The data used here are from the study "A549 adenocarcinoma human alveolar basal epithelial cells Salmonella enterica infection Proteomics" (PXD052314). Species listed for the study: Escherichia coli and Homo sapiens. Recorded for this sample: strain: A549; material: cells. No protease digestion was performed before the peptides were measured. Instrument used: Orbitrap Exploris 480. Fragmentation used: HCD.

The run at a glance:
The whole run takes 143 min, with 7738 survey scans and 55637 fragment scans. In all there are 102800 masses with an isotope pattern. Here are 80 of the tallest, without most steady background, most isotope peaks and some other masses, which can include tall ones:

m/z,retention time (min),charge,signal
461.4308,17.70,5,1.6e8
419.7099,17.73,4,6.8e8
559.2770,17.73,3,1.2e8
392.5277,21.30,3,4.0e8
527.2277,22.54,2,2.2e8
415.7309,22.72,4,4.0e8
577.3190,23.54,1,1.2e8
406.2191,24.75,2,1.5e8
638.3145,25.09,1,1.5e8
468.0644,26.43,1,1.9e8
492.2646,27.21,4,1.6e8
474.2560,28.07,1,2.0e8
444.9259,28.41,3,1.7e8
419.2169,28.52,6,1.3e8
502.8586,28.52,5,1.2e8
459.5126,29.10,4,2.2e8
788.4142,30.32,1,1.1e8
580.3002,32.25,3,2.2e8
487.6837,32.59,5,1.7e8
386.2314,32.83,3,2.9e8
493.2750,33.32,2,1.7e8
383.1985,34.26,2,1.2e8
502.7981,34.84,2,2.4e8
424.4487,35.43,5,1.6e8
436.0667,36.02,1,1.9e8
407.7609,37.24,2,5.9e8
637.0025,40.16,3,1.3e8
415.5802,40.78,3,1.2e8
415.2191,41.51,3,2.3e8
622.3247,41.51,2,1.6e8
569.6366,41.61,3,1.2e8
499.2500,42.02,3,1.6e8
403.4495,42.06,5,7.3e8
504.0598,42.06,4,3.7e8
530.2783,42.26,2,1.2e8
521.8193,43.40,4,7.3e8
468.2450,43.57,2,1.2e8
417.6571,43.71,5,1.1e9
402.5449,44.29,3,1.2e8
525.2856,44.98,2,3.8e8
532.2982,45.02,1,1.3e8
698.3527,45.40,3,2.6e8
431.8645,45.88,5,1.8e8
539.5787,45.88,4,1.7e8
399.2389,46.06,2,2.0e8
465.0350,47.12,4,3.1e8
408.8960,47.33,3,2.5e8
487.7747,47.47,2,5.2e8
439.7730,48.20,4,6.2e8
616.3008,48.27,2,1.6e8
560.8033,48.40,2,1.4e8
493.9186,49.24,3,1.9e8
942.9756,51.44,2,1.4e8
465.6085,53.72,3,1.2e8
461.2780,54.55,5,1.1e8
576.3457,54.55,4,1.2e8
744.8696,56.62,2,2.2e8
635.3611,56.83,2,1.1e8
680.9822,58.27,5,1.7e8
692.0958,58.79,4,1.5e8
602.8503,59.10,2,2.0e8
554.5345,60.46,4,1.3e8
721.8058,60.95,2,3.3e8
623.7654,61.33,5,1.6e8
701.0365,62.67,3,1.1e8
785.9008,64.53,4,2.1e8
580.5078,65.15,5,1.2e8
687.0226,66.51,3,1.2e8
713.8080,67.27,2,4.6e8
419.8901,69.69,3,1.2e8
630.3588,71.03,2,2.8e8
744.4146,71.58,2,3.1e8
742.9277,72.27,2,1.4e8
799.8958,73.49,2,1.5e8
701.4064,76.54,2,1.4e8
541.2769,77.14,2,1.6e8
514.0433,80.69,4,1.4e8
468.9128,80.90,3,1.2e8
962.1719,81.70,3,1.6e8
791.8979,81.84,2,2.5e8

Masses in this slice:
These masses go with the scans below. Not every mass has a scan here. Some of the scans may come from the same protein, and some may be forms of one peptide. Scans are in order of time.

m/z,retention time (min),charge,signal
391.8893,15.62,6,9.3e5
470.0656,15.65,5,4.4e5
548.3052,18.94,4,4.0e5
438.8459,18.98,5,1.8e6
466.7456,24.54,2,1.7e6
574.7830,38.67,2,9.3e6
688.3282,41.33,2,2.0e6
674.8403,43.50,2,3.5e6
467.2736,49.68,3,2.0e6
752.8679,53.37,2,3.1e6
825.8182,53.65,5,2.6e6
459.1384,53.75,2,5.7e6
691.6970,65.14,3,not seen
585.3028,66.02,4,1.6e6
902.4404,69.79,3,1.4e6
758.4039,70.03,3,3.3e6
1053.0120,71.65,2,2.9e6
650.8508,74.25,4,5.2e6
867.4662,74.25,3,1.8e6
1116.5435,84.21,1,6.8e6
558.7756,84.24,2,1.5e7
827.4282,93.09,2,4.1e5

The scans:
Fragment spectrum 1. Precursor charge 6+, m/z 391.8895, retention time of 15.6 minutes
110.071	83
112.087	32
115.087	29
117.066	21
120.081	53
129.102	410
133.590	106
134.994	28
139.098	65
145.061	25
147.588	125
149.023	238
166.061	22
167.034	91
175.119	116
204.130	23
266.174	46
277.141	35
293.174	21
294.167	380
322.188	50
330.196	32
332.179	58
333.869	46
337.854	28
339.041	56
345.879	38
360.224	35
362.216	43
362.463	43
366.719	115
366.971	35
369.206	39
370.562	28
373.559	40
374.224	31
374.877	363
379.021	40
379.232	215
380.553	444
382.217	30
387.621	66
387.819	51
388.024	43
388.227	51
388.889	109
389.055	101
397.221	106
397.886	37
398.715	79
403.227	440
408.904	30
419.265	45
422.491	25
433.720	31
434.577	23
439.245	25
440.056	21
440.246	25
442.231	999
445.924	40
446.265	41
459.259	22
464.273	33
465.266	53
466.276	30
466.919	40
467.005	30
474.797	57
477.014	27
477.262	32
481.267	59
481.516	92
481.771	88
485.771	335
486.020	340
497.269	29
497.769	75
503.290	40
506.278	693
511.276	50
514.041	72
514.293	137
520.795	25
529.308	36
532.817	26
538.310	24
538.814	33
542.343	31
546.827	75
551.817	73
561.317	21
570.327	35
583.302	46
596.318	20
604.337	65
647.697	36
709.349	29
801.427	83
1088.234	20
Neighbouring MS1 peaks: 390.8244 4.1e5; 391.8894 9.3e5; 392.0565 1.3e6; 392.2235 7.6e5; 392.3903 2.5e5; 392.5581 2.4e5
Assignment: RHLGVRTKSGDKKSGRNFFR
Assignment confidence: near certain, 99%
Fragment ions: 110.071: Imm-H, 112.087: Imm-R-NH3, 117.066: int SG-CO, 120.081: Imm-F, 145.061: int SG, 147.588: b2^2, 175.119: y1, 204.130: b3^2, 266.174: a2, 277.141: b2-NH3, 294.167: b2, 322.188: y2, 337.854: y8^3, 345.879: b9^3, 360.224: b6^2, 380.553: y9^3, 388.889: p-H2O^6, 389.055: p-NH3^6, 398.715: y6^2, 403.227: b11^3, 433.720: y7-NH3^2, 442.231: y7^2, 445.924: b12^3, 446.265: b4-H2O, 459.259: int DKKS, 464.273: b4, 466.919: y12^3, 474.797: b8^2, 497.269: y8-H2O^2, 497.769: y8-NH3^2, 506.278: y8^2, 538.310: b10-NH3^2, 546.827: b10^2, 561.317: y9-H2O^2, 570.327: y9^2, 583.302: y4, 604.337: b11^2

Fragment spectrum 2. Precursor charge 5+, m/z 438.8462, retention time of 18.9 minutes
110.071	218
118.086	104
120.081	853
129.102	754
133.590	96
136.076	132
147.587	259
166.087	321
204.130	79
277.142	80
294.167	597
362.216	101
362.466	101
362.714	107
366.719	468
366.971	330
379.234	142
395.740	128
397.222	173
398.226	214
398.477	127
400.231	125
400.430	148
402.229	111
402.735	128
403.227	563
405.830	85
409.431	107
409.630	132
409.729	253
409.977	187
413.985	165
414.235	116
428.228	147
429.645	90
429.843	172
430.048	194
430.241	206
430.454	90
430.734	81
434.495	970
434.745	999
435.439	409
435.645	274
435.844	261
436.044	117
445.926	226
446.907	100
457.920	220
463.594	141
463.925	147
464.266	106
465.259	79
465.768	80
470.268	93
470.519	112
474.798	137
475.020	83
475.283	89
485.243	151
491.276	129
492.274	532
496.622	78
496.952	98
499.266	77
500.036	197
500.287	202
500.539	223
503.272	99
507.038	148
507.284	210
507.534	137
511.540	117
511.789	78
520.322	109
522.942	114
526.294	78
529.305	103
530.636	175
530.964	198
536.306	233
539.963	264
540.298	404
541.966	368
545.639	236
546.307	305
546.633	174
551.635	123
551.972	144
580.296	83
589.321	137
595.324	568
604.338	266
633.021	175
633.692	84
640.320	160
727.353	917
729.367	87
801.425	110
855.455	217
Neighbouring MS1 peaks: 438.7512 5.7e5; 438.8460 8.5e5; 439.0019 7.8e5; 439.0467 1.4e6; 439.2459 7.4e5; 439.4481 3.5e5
Compared with scan 1, the neutral mass is about 156.10 Da lighter. Recurring here: scan 1's b2, b2^2, b3^2, b8^2, b11^2, b11^3 and b12^3. Shifted by that mass, divided by the ion's charge: scan 1's y2 to 166.087 (y1 here), y8^2 to 428.228 (y7^2 here), y9^2 to 492.274 (y8^2 here).
Assignment: RHLGVRTKSGDKKSGRNFF
Assignment confidence: near certain, 99%
Fragment ions: 110.071: Imm-H, 120.081: Imm-F, 147.587: b2^2, 166.087: y1, 204.130: b3^2, 277.142: b2-NH3, 294.167: b2, 403.227: b11^3, 428.228: y7^2, 435.439: p-NH3^5, 445.926: b12^3, 474.798: b8^2, 492.274: y8^2, 595.324: y16^3, 604.338: b11^2, 633.021: y17^3, 640.320: y5, 727.353: y6, 855.455: y7

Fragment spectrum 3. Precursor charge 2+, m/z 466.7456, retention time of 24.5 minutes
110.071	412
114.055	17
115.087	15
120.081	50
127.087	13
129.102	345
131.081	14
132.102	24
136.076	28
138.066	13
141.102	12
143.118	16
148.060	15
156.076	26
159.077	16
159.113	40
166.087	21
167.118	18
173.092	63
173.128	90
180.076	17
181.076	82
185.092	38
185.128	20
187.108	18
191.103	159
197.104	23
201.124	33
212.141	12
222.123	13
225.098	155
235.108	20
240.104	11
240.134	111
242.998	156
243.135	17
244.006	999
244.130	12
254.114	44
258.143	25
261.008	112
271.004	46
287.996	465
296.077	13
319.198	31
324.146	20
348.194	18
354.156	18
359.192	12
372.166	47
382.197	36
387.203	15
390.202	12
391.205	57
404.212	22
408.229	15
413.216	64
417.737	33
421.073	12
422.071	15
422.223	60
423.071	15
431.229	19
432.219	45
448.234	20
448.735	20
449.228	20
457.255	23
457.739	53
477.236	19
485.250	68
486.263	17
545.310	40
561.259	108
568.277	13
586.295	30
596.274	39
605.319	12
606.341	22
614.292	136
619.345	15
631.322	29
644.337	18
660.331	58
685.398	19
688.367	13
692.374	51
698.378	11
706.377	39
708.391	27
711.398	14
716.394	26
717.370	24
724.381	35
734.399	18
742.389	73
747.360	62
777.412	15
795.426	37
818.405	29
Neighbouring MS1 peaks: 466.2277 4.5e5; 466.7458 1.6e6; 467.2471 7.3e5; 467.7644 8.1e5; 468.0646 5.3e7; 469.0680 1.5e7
Assignment: HSFLEKTA
Assignment confidence: near certain, 99%
Fragment ions: 110.071: Imm-H, 120.081: Imm-F, 173.092: y2-H2O, 191.103: y2, 197.104: a2, 225.098: b2, 319.198: y3, 348.194: int SFL, 354.156: b3-H2O, 359.192: int EKT, 372.166: b3, 390.202: int FLE, 413.216: b7-H2O^2, 422.223: b7^2, 457.255: a4, 457.739: p-H2O^2, 477.236: int SFLE, 485.250: b4, 586.295: a5, 614.292: b5, 708.391: y6, 724.381: b6-H2O, 742.389: b6, 777.412: y7-H2O, 795.426: y7

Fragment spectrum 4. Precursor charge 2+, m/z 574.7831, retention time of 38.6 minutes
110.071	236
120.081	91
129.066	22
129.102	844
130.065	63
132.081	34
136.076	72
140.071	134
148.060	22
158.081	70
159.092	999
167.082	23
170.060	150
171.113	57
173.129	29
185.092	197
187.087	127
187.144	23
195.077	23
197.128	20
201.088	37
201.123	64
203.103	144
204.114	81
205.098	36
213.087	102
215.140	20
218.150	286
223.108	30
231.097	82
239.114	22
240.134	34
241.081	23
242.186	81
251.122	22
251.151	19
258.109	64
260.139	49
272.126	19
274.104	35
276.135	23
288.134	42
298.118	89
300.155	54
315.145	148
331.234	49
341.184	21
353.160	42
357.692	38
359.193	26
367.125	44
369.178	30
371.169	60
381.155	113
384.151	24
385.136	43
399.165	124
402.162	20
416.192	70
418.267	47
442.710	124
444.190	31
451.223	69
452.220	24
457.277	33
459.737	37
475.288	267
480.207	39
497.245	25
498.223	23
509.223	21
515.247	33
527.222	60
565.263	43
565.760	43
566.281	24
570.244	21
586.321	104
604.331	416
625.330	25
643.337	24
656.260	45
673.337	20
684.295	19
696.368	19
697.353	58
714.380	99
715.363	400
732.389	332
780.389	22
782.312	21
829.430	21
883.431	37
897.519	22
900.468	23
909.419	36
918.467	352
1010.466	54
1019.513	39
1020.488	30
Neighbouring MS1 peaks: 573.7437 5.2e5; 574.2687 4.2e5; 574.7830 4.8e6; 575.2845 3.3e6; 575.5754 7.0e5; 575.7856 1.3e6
Assignment: ETWQEGSLKA
Assignment confidence: near certain, 99%
Fragment ions: 159.092: Imm-W, 201.123: y2-NH3, 203.103: a2, 213.087: b2-H2O, 218.150: y2, 231.097: b2, 242.186: int LK, 258.109: int QE, 260.139: int TW-CO, 274.104: int EGS, 288.134: int TW, 315.145: int WQ, 331.234: y3, 357.692: y7-H2O^2, 399.165: b3-H2O, 402.162: int QEGS, 416.192: int TWQ, 418.267: y4, 444.190: int WQE, 451.223: y8-NH3^2, 457.277: y5-H2O, 459.737: y8^2, 475.288: y5, 527.222: b4-H2O, 586.321: y6-H2O, 604.331: y6, 714.380: y7-H2O, 715.363: y7-NH3, 732.389: y7, 918.467: y8, 1019.513: y9

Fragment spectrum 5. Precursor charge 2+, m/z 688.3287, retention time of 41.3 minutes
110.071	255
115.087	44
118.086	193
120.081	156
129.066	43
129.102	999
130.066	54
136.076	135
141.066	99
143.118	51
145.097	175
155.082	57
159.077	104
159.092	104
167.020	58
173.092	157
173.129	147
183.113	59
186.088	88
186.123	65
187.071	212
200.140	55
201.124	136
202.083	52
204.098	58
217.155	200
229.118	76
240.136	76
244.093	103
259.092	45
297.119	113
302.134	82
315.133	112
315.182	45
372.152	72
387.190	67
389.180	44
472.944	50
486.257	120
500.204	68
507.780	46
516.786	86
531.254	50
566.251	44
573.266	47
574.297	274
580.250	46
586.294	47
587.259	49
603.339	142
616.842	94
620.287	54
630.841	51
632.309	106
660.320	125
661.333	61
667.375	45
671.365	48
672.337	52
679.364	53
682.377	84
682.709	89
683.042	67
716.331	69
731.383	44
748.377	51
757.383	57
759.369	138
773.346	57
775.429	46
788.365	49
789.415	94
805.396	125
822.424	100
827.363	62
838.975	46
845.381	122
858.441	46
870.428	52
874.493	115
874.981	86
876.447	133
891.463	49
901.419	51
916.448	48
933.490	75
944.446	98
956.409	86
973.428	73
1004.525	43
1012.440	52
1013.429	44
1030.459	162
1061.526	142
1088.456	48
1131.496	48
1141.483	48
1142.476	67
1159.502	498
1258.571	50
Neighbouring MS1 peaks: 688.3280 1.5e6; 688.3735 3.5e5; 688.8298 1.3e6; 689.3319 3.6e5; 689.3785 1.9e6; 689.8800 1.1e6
Assignment: ADQGQSWKEEVV
Assignment confidence: near certain, 99%
Fragment ions: 118.086: y1, 159.077: a2, 159.092: Imm-W, 187.071: b2, 217.155: y2, 297.119: b3-H2O, 315.133: b3, 372.152: b4, 387.190: int KEE, 486.257: int KEEV, 531.254: int SWKE, 573.266: int WKEE, 580.250: b10^2, 586.294: y10-H2O^2, 603.339: y5, 789.415: y6, 858.441: y7-H2O, 876.447: y7, 901.419: b8, 1012.440: b9-H2O, 1013.429: b9-NH3, 1030.459: b9, 1061.526: y9, 1141.483: b10-H2O, 1142.476: b10-NH3, 1159.502: b10, 1258.571: b11

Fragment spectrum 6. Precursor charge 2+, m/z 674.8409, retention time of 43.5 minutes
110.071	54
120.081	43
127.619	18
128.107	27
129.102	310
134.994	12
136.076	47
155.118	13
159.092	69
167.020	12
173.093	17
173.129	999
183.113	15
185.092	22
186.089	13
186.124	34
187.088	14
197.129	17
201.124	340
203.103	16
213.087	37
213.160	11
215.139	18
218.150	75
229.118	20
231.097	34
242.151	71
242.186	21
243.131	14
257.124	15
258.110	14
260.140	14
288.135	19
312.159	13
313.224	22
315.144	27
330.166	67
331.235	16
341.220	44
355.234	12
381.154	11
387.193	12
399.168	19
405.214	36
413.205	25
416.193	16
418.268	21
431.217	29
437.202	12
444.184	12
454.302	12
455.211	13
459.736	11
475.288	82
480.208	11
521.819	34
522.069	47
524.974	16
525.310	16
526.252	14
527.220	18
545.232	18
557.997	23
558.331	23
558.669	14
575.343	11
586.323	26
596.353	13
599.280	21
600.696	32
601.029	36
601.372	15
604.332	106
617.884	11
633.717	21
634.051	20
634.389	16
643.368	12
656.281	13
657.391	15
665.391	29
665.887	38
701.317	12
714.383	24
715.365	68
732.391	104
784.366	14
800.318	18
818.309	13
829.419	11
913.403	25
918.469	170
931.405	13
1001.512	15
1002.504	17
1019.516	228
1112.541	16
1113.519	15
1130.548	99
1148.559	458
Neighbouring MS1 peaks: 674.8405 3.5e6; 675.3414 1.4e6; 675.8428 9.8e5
Compared with scan 4, this peptide measures about 200.12 Da heavier. Shared peaks include scan 4's y3, y4, y5, y6, y7, y8, y8^2 and y9. Shifted by that mass: that scan's b2 to 431.217 (b4 here).
Assignment: TVETWQEGSLKA
Assignment confidence: near certain, 99%
Fragment ions: 159.092: Imm-W, 173.129: a2, 183.113: b2-H2O, 201.124: b2, 203.103: int ET-CO, 213.087: int ET-H2O, 218.150: y2, 229.118: int VE, 231.097: int ET, 242.186: int LK, 258.110: int QE, 260.140: int TW-CO, 288.135: int TW, 312.159: b3-H2O, 313.224: y3-H2O, 315.144: int WQ, 330.166: b3, 331.235: y3, 413.205: b4-H2O, 416.193: int TWQ, 418.268: y4, 431.217: b4, 459.736: y8^2, 475.288: y5, 586.323: y6-H2O, 599.280: b5-H2O, 604.332: y6, 714.383: y7-H2O, 715.365: y7-NH3, 732.391: y7, 913.403: b8-H2O, 918.469: y8, 1001.512: y9-H2O, 1019.516: y9, 1113.519: b10-H2O, 1130.548: y10-H2O, 1148.559: y10

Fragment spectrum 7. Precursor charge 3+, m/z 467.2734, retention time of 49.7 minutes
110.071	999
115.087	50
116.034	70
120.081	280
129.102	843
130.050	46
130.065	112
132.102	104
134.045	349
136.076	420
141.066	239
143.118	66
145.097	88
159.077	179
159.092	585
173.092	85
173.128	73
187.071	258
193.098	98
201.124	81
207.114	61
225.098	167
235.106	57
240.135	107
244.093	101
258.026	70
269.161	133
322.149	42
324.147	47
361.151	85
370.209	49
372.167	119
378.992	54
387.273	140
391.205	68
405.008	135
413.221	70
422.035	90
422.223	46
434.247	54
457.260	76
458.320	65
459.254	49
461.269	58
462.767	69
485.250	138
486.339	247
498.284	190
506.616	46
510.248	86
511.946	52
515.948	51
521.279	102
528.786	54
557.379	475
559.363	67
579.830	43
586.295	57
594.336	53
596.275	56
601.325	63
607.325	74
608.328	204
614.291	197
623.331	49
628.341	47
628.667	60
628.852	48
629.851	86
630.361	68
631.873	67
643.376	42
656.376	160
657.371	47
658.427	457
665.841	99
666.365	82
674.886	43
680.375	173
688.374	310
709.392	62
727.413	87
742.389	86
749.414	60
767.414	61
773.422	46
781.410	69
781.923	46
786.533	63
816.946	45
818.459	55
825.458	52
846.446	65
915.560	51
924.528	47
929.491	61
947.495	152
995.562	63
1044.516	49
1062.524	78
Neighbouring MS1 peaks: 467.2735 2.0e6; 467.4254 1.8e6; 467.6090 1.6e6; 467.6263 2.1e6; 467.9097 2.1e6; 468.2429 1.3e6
Compared with scan 3, this peptide measures about 467.32 Da heavier. Shared peaks include that scan's b2, b3, b4, b5, b6 and b7^2. Shifted by that mass: that scan's y2 to 658.427 (y6 here), y3 to 786.533 (y7 here).
Assignment: HSFLEKTAVLRV
Assignment confidence: near certain, 99%
Fragment ions: 110.071: Imm-H, 120.081: Imm-F, 225.098: b2, 372.167: b3, 387.273: y3, 413.221: b7-H2O^2, 422.223: b7^2, 457.260: a4, 461.269: p-H2O^3, 485.250: b4, 486.339: y4, 557.379: y5, 586.295: a5, 596.275: b5-H2O, 614.291: b5, 631.873: y11^2, 658.427: y6, 742.389: b6, 786.533: y7, 915.560: y8

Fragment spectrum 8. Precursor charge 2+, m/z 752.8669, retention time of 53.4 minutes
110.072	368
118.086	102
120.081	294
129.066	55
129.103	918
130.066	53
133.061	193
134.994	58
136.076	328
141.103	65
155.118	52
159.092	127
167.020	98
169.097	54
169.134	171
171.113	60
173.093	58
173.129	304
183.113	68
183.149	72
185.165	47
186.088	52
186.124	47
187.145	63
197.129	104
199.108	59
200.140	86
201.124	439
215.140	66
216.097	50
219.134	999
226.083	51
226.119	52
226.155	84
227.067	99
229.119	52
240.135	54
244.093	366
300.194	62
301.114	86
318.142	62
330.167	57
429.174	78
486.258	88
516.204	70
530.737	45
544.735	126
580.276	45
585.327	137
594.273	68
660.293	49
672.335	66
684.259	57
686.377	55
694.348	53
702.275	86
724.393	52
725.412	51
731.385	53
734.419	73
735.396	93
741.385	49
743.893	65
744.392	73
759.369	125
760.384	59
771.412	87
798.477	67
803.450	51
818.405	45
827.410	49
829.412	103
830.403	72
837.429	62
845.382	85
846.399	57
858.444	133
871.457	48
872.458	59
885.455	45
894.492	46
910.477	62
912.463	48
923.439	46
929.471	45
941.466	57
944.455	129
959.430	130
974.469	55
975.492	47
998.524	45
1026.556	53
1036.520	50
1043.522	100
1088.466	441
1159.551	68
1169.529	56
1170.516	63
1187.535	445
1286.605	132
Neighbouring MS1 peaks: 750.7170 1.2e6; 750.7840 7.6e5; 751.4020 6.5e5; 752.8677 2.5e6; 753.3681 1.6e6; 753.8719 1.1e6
Assignment: DQGQSWKEEVVTV
Assignment confidence: near certain, 99%
Fragment ions: 118.086: y1, 159.092: Imm-W, 201.124: y2-H2O, 216.097: a2, 219.134: y2, 226.083: b2-H2O, 227.067: b2-NH3, 244.093: b2, 300.194: y3-H2O, 301.114: b3, 429.174: b4, 486.258: int KEEV, 516.204: b5, 544.735: b9^2, 594.273: b10^2, 803.450: y7, 959.430: b8, 1088.466: b9, 1169.529: b10-H2O, 1170.516: b10-NH3, 1187.535: b10, 1286.605: b11

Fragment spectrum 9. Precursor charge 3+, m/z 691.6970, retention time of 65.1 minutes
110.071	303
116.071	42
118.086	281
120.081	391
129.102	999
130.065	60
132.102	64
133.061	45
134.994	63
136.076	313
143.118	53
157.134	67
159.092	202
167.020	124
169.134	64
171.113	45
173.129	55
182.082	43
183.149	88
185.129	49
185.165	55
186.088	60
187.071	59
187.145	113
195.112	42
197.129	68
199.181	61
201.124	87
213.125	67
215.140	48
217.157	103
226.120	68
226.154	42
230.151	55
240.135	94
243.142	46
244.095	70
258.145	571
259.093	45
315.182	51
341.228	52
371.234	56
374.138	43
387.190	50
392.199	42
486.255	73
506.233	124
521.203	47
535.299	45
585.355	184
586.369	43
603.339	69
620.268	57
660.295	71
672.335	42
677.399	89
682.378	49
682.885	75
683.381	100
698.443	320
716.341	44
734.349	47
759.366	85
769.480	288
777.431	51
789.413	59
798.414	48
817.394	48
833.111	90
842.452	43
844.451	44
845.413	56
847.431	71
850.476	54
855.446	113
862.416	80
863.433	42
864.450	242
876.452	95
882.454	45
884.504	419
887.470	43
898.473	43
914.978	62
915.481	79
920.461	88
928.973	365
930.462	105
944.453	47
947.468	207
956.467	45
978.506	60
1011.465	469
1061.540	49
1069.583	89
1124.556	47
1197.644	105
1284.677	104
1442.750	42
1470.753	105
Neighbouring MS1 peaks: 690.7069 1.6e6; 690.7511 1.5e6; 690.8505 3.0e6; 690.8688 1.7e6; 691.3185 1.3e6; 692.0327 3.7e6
Against scan 5, the neutral mass is about 697.43 Da heavier. Recurring here: that scan's y1, y2, y5, y6 and y7. Moved by the same mass, divided by the ion's charge: scan 5's b2 to 884.504 (b8 here), b4 to 1069.583 (b10 here), b10^2 to 928.973 (b16^2 here).
Assignment: ALRMLLADQGQSWKEEVV
Assignment confidence: near certain, 99%
Fragment ions: 118.086: y1, 157.134: a2, 159.092: Imm-W, 185.129: b2, 217.157: y2, 341.228: b3, 387.190: int KEE, 486.255: int KEEV, 535.299: b10^2, 585.355: b5, 603.339: y5, 698.443: b6, 769.480: b7, 789.413: y6, 855.446: b15-H2O^2, 864.450: b15^2, 876.452: y7, 884.504: b8, 920.461: b16-NH3^2, 928.973: b16^2, 978.506: b17^2, 1069.583: b10, 1197.644: b11, 1284.677: b12, 1470.753: b13

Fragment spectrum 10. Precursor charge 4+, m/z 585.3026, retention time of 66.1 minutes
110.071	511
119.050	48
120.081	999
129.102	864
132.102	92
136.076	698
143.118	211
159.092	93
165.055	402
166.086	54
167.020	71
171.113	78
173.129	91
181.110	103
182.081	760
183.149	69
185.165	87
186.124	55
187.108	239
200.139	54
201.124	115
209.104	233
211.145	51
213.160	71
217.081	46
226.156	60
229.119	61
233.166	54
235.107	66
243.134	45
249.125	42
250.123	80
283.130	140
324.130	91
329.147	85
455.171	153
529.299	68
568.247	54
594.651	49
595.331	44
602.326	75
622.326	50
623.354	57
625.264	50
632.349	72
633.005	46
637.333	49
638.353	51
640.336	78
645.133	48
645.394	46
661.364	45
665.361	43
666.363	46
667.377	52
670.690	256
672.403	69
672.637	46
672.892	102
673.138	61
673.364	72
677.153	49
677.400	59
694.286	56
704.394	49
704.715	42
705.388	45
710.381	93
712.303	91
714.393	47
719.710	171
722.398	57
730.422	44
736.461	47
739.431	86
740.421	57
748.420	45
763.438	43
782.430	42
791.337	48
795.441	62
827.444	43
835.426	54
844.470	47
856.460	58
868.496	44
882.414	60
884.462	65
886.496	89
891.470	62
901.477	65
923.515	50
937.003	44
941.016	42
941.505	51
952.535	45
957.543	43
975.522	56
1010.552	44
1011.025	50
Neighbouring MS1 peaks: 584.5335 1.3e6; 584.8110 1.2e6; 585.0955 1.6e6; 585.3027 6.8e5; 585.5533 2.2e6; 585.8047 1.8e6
Assignment: HADMLGSLGPKEAKKAFLDFY
Assignment confidence: near certain, 99%
Fragment ions: 110.071: Imm-H, 120.081: Imm-F, 136.076: Imm-Y, 143.118: int LG-CO, 171.113: int LG, 173.129: int SL-CO, 181.110: a2, 182.081: y1, 200.139: int AK, 201.124: int SL, 209.104: b2, 226.156: int PK, 229.119: int LD, 324.130: b3, 329.147: y2, 455.171: b4, 568.247: b5, 594.651: b17^3, 632.349: b18^3, 670.690: b19^3, 712.303: b7, 719.710: b20^3, 782.430: b15^2, 882.414: b9, 891.470: b17^2

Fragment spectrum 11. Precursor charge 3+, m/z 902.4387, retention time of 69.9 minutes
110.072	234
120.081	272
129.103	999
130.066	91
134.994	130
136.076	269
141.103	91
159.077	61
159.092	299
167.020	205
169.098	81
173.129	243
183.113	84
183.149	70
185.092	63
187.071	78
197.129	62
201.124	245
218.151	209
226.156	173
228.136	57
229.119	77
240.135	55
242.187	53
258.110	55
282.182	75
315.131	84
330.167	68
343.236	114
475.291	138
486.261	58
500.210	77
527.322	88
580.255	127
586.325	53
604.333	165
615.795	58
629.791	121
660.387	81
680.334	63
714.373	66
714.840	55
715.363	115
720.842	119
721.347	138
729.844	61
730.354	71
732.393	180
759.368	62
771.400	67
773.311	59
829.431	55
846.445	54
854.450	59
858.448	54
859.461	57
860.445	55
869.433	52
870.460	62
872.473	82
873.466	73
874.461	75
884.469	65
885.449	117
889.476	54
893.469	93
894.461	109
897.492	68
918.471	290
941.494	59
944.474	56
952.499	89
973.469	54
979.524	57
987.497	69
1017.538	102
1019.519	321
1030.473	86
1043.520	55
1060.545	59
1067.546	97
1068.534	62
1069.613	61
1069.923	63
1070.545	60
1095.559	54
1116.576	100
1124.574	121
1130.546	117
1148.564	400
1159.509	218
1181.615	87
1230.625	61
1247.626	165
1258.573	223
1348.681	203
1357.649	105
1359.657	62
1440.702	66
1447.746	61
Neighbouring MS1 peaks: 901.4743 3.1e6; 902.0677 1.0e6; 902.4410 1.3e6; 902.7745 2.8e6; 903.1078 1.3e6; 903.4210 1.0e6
Relative to scan 5, the neutral mass is about 1329.65 Da heavier. Shared peaks include scan 5's b2, b3, b9, b10, b10^2 and b11. Moved by the same mass: that scan's y1 to 1447.746 (y13 here).
Assignment: ADQGQSWKEEVVTVETWQEGSLKA
Assignment confidence: near certain, 99%
Fragment ions: 159.077: a2, 159.092: Imm-W, 187.071: b2, 201.124: y2-NH3, 218.151: y2, 229.119: int EV, 242.187: int LK, 258.110: int QE, 315.131: b3, 330.167: int TVE, 475.291: y5, 486.261: int KEEV, 500.210: b5, 580.255: b10^2, 586.325: y6-H2O, 604.333: y6, 615.795: y11-NH3^2, 629.791: b11^2, 714.373: y7-H2O, 715.363: y7-NH3, 720.842: b13-H2O^2, 721.347: b13-NH3^2, 729.844: b13^2, 732.393: y7, 773.311: b7, 829.431: y15-H2O^2, 918.471: y8, 1019.519: y9, 1030.473: b9, 1130.546: y10-H2O, 1148.564: y10, 1159.509: b10, 1247.626: y11, 1258.573: b11, 1348.681: y12, 1357.649: b12, 1440.702: b13-H2O, 1447.746: y13

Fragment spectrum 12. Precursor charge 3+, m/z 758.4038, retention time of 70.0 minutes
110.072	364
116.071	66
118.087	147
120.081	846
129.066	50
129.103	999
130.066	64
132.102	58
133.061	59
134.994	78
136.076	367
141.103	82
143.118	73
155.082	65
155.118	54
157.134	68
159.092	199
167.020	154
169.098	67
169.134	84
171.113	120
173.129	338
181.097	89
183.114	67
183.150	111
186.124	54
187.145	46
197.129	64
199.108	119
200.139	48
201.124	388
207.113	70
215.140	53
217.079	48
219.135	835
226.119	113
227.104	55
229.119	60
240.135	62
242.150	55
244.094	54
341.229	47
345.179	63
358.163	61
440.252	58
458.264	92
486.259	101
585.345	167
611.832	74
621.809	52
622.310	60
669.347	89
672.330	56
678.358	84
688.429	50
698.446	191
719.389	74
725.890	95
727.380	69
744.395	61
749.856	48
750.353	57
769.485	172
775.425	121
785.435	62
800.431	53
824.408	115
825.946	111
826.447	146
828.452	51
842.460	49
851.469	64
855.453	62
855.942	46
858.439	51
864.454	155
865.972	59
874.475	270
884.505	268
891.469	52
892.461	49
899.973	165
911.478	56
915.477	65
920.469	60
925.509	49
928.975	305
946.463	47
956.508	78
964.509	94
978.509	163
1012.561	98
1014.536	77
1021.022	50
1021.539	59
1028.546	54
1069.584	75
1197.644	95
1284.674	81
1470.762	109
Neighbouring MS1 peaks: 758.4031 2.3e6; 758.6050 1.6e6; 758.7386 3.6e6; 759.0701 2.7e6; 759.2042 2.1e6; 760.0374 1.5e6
Relative to scan 9, this peptide measures about 200.12 Da heavier. The peaks in common include that scan's b10, b11, b12, b13, b15^2, b16^2, b17^2 and y1.
Assignment: ALRMLLADQGQSWKEEVVTV
Assignment confidence: near certain, 99%
Fragment ions: 118.087: y1, 157.134: a2, 159.092: Imm-W, 201.124: y2-H2O, 219.135: y2, 341.229: b3, 358.163: int EEV, 486.259: y8-H2O^2, 698.446: b6, 727.380: b13-NH3^2, 769.485: b7, 785.435: y7-H2O, 855.453: b15-H2O^2, 855.942: b15-NH3^2, 864.454: b15^2, 884.505: b8, 892.461: y16-H2O^2, 920.469: b16-NH3^2, 928.975: b16^2, 978.509: b17^2, 1012.561: b9, 1069.584: b10, 1197.644: b11, 1284.674: b12, 1470.762: b13

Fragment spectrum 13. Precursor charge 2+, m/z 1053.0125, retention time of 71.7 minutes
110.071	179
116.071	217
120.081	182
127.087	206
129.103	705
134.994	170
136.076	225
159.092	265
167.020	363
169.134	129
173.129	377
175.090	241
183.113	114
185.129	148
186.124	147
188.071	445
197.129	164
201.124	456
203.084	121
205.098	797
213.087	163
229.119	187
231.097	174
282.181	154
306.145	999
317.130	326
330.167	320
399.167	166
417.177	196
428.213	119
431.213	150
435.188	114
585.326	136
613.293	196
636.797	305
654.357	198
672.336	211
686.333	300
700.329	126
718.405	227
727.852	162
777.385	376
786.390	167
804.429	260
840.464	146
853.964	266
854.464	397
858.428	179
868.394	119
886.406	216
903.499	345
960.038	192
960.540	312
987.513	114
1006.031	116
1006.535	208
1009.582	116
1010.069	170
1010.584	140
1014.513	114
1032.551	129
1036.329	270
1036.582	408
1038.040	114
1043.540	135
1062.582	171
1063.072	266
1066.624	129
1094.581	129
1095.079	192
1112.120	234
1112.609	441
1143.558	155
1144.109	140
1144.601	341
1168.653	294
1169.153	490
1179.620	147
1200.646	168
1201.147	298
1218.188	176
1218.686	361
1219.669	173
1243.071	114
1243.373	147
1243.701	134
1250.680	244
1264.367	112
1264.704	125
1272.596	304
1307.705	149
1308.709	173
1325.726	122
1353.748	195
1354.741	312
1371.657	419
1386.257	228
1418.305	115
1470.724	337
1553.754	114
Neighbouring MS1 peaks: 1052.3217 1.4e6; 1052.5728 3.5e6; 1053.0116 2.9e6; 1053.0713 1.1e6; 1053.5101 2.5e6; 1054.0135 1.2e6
Assignment: LADQGQSWKEEVVTVETW
Assignment confidence: near certain, 99%
Fragment ions: 159.092: Imm-W, 185.129: b2, 205.098: y1, 306.145: y2, 330.167: int TVE, 417.177: y3-H2O, 428.213: b4, 431.213: int TVET, 435.188: y3, 613.293: b6, 636.797: b11^2, 672.336: a7, 686.333: b12^2, 700.329: b7, 777.385: b14-H2O^2, 786.390: b14^2, 868.394: b8-H2O, 886.406: b8, 1272.596: b11, 1371.657: b12, 1470.724: b13, 1553.754: b14-H2O

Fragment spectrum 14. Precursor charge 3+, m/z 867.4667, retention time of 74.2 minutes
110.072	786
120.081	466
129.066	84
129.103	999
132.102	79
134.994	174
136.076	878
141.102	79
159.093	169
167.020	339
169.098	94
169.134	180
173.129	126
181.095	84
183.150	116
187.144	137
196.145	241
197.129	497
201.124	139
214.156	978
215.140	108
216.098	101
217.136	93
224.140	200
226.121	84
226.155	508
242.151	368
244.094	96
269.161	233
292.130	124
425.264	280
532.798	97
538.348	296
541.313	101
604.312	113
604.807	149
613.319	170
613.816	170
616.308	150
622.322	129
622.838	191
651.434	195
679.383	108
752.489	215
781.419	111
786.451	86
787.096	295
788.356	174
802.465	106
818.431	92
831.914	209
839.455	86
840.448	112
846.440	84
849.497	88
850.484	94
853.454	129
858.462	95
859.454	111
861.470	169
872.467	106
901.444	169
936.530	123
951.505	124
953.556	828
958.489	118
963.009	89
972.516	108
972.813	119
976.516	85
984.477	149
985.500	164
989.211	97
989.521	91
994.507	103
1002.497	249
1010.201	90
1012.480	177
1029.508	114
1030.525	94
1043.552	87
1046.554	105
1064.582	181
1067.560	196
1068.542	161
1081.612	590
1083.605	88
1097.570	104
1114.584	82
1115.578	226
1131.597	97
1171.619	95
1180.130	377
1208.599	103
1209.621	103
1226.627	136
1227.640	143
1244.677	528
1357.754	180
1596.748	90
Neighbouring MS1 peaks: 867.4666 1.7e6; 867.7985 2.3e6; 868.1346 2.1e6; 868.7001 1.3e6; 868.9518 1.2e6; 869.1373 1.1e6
Assignment: QLPKFQDGDLTLYQSNTILRHL
Assignment confidence: near certain, 99%
Fragment ions: 110.072: Imm-H, 120.081: Imm-F, 132.102: y1, 136.076: Imm-Y, 187.144: int LT-CO, 197.129: int LT-H2O, 214.156: a2, 215.140: int LT, 216.098: int QS, 224.140: b2-H2O, 226.155: int PK, 242.151: b2, 244.094: int QD, 269.161: y2, 292.130: int YQ, 425.264: y3, 532.798: y9-NH3^2, 538.348: y4, 541.313: y9^2, 613.319: b11-H2O^2, 613.816: b11-NH3^2, 616.308: int PKFQD, 622.322: b11^2, 622.838: y10^2, 651.434: y5, 679.383: y11^2, 752.489: y6, 786.451: y13^2, 839.455: b7-H2O, 849.497: y7-NH3, 861.470: p-H2O^3, 872.467: y15^2, 936.530: y8-NH3, 953.556: y8, 985.500: y17-NH3^2, 1012.480: b9-NH3, 1029.508: b9, 1064.582: y9-NH3, 1067.560: y18^2, 1081.612: y9, 1131.597: y19^2, 1171.619: y20-NH3^2, 1180.130: y20^2, 1226.627: b11-NH3, 1227.640: y10-NH3, 1244.677: y10, 1357.754: y11

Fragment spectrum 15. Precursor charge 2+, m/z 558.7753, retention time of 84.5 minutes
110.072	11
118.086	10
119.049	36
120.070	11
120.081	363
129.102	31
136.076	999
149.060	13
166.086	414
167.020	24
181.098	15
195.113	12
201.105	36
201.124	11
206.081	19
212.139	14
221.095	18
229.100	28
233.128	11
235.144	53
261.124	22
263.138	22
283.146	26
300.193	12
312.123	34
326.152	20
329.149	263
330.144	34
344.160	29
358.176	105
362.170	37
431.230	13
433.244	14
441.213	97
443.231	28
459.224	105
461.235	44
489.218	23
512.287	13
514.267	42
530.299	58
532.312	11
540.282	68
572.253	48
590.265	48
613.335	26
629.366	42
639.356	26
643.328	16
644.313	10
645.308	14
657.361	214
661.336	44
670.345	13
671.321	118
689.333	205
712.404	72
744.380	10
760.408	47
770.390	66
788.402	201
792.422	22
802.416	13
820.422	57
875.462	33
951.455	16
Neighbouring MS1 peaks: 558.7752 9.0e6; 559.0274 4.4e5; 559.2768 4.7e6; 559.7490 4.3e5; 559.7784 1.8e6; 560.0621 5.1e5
Assignment: MPPYTVVYF
Assignment confidence: near certain, 99%
Fragment ions: 120.081: Imm-F, 136.076: Imm-Y, 166.086: y1, 195.113: int PP, 201.105: a2, 201.124: int TV, 229.100: b2, 233.128: int PY-CO, 235.144: int VY-CO, 261.124: int PY, 263.138: int VY, 300.193: int TVV, 326.152: b3, 329.149: y2, 344.160: int PYT-H2O, 358.176: int PPY, 362.170: int PYT, 459.224: int PPYT, 489.218: b4, 572.253: b5-H2O, 590.265: b5, 657.361: int PPYTVV, 661.336: a6, 671.321: b6-H2O, 689.333: b6, 760.408: a7, 770.390: b7-H2O, 788.402: b7

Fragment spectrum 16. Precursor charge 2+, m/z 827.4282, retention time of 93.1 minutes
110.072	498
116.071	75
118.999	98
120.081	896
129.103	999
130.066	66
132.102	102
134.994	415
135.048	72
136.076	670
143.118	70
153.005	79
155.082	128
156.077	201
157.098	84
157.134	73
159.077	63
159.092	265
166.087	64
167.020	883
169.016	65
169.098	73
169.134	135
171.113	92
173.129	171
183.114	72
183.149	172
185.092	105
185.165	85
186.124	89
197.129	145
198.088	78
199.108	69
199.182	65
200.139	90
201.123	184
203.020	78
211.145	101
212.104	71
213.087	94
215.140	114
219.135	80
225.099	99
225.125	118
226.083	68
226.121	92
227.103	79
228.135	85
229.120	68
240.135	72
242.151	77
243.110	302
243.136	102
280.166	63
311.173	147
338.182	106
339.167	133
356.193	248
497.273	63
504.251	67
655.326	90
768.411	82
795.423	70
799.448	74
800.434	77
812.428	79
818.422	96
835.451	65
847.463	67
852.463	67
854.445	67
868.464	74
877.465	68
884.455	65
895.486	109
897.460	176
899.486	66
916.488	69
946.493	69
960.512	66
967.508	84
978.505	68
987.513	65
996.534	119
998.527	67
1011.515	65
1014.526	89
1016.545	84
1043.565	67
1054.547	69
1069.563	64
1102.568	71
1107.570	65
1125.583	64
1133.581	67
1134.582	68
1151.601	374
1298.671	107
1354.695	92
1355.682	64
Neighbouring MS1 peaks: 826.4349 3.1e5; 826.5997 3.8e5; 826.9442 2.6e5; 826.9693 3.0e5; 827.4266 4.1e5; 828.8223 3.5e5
Assignment: QNIFPSLDELIEVH
Assignment confidence: near certain, 99%
Fragment ions: 110.072: Imm-H, 120.081: Imm-F, 156.077: y1, 225.099: b2-H2O, 226.083: b2-NH3, 243.110: b2, 338.182: b3-H2O, 339.167: b3-NH3, 356.193: b3, 497.273: y4, 800.434: b7, 818.422: p-H2O^2, 897.460: b8-H2O, 967.508: y8, 1054.547: y9, 1133.581: y10-H2O, 1134.582: y10-H2O isotope, 1151.601: y10, 1298.671: y11

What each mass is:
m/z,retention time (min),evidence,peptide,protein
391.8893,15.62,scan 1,RHLGVRTKSGDKKSGRNFFR,ARHGEF1
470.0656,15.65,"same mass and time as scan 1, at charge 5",RHLGVRTKSGDKKSGRNFFR,ARHGEF1
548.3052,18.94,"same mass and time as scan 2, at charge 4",RHLGVRTKSGDKKSGRNFF,ARHGEF1
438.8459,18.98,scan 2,RHLGVRTKSGDKKSGRNFF,ARHGEF1
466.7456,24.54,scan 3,HSFLEKTA,ARHGEF1
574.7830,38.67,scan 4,ETWQEGSLKA,GSTP1
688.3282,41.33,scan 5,ADQGQSWKEEVV,GSTP1
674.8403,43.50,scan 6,TVETWQEGSLKA,GSTP1
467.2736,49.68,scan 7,HSFLEKTAVLRV,ARHGEF1
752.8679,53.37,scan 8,DQGQSWKEEVVTV,GSTP1
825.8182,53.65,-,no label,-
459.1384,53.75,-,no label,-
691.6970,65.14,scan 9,ALRMLLADQGQSWKEEVV,GSTP1
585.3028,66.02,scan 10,HADMLGSLGPKEAKKAFLDFY,ARHGEF1
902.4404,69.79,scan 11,ADQGQSWKEEVVTVETWQEGSLKA,GSTP1
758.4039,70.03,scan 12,ALRMLLADQGQSWKEEVVTV,GSTP1
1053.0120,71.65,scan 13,LADQGQSWKEEVVTVETW,GSTP1
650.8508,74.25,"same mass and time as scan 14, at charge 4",QLPKFQDGDLTLYQSNTILRHL,GSTP1
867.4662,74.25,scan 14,QLPKFQDGDLTLYQSNTILRHL,GSTP1
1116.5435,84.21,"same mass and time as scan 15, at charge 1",MPPYTVVYF,GSTP1
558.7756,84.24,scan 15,MPPYTVVYF,GSTP1
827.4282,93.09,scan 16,QNIFPSLDELIEVH,ARHGEF1

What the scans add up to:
- Scans 1, 2, 3, 7, 10 and 16: 6 peptides of Rho guanine nucleotide exchange factor 1 (ARHGEF1, Q92888). These scans cover residues 80-112, 227-246 and 458-471 of its 912 residues.
- Scans 4, 5, 6, 8, 9, 11, 12, 13, 14 and 15: 10 peptides of Glutathione S-transferase P (GSTP1, P09211). These scans cover residues 1-9, 17-46 and 52-73 of its 210 residues.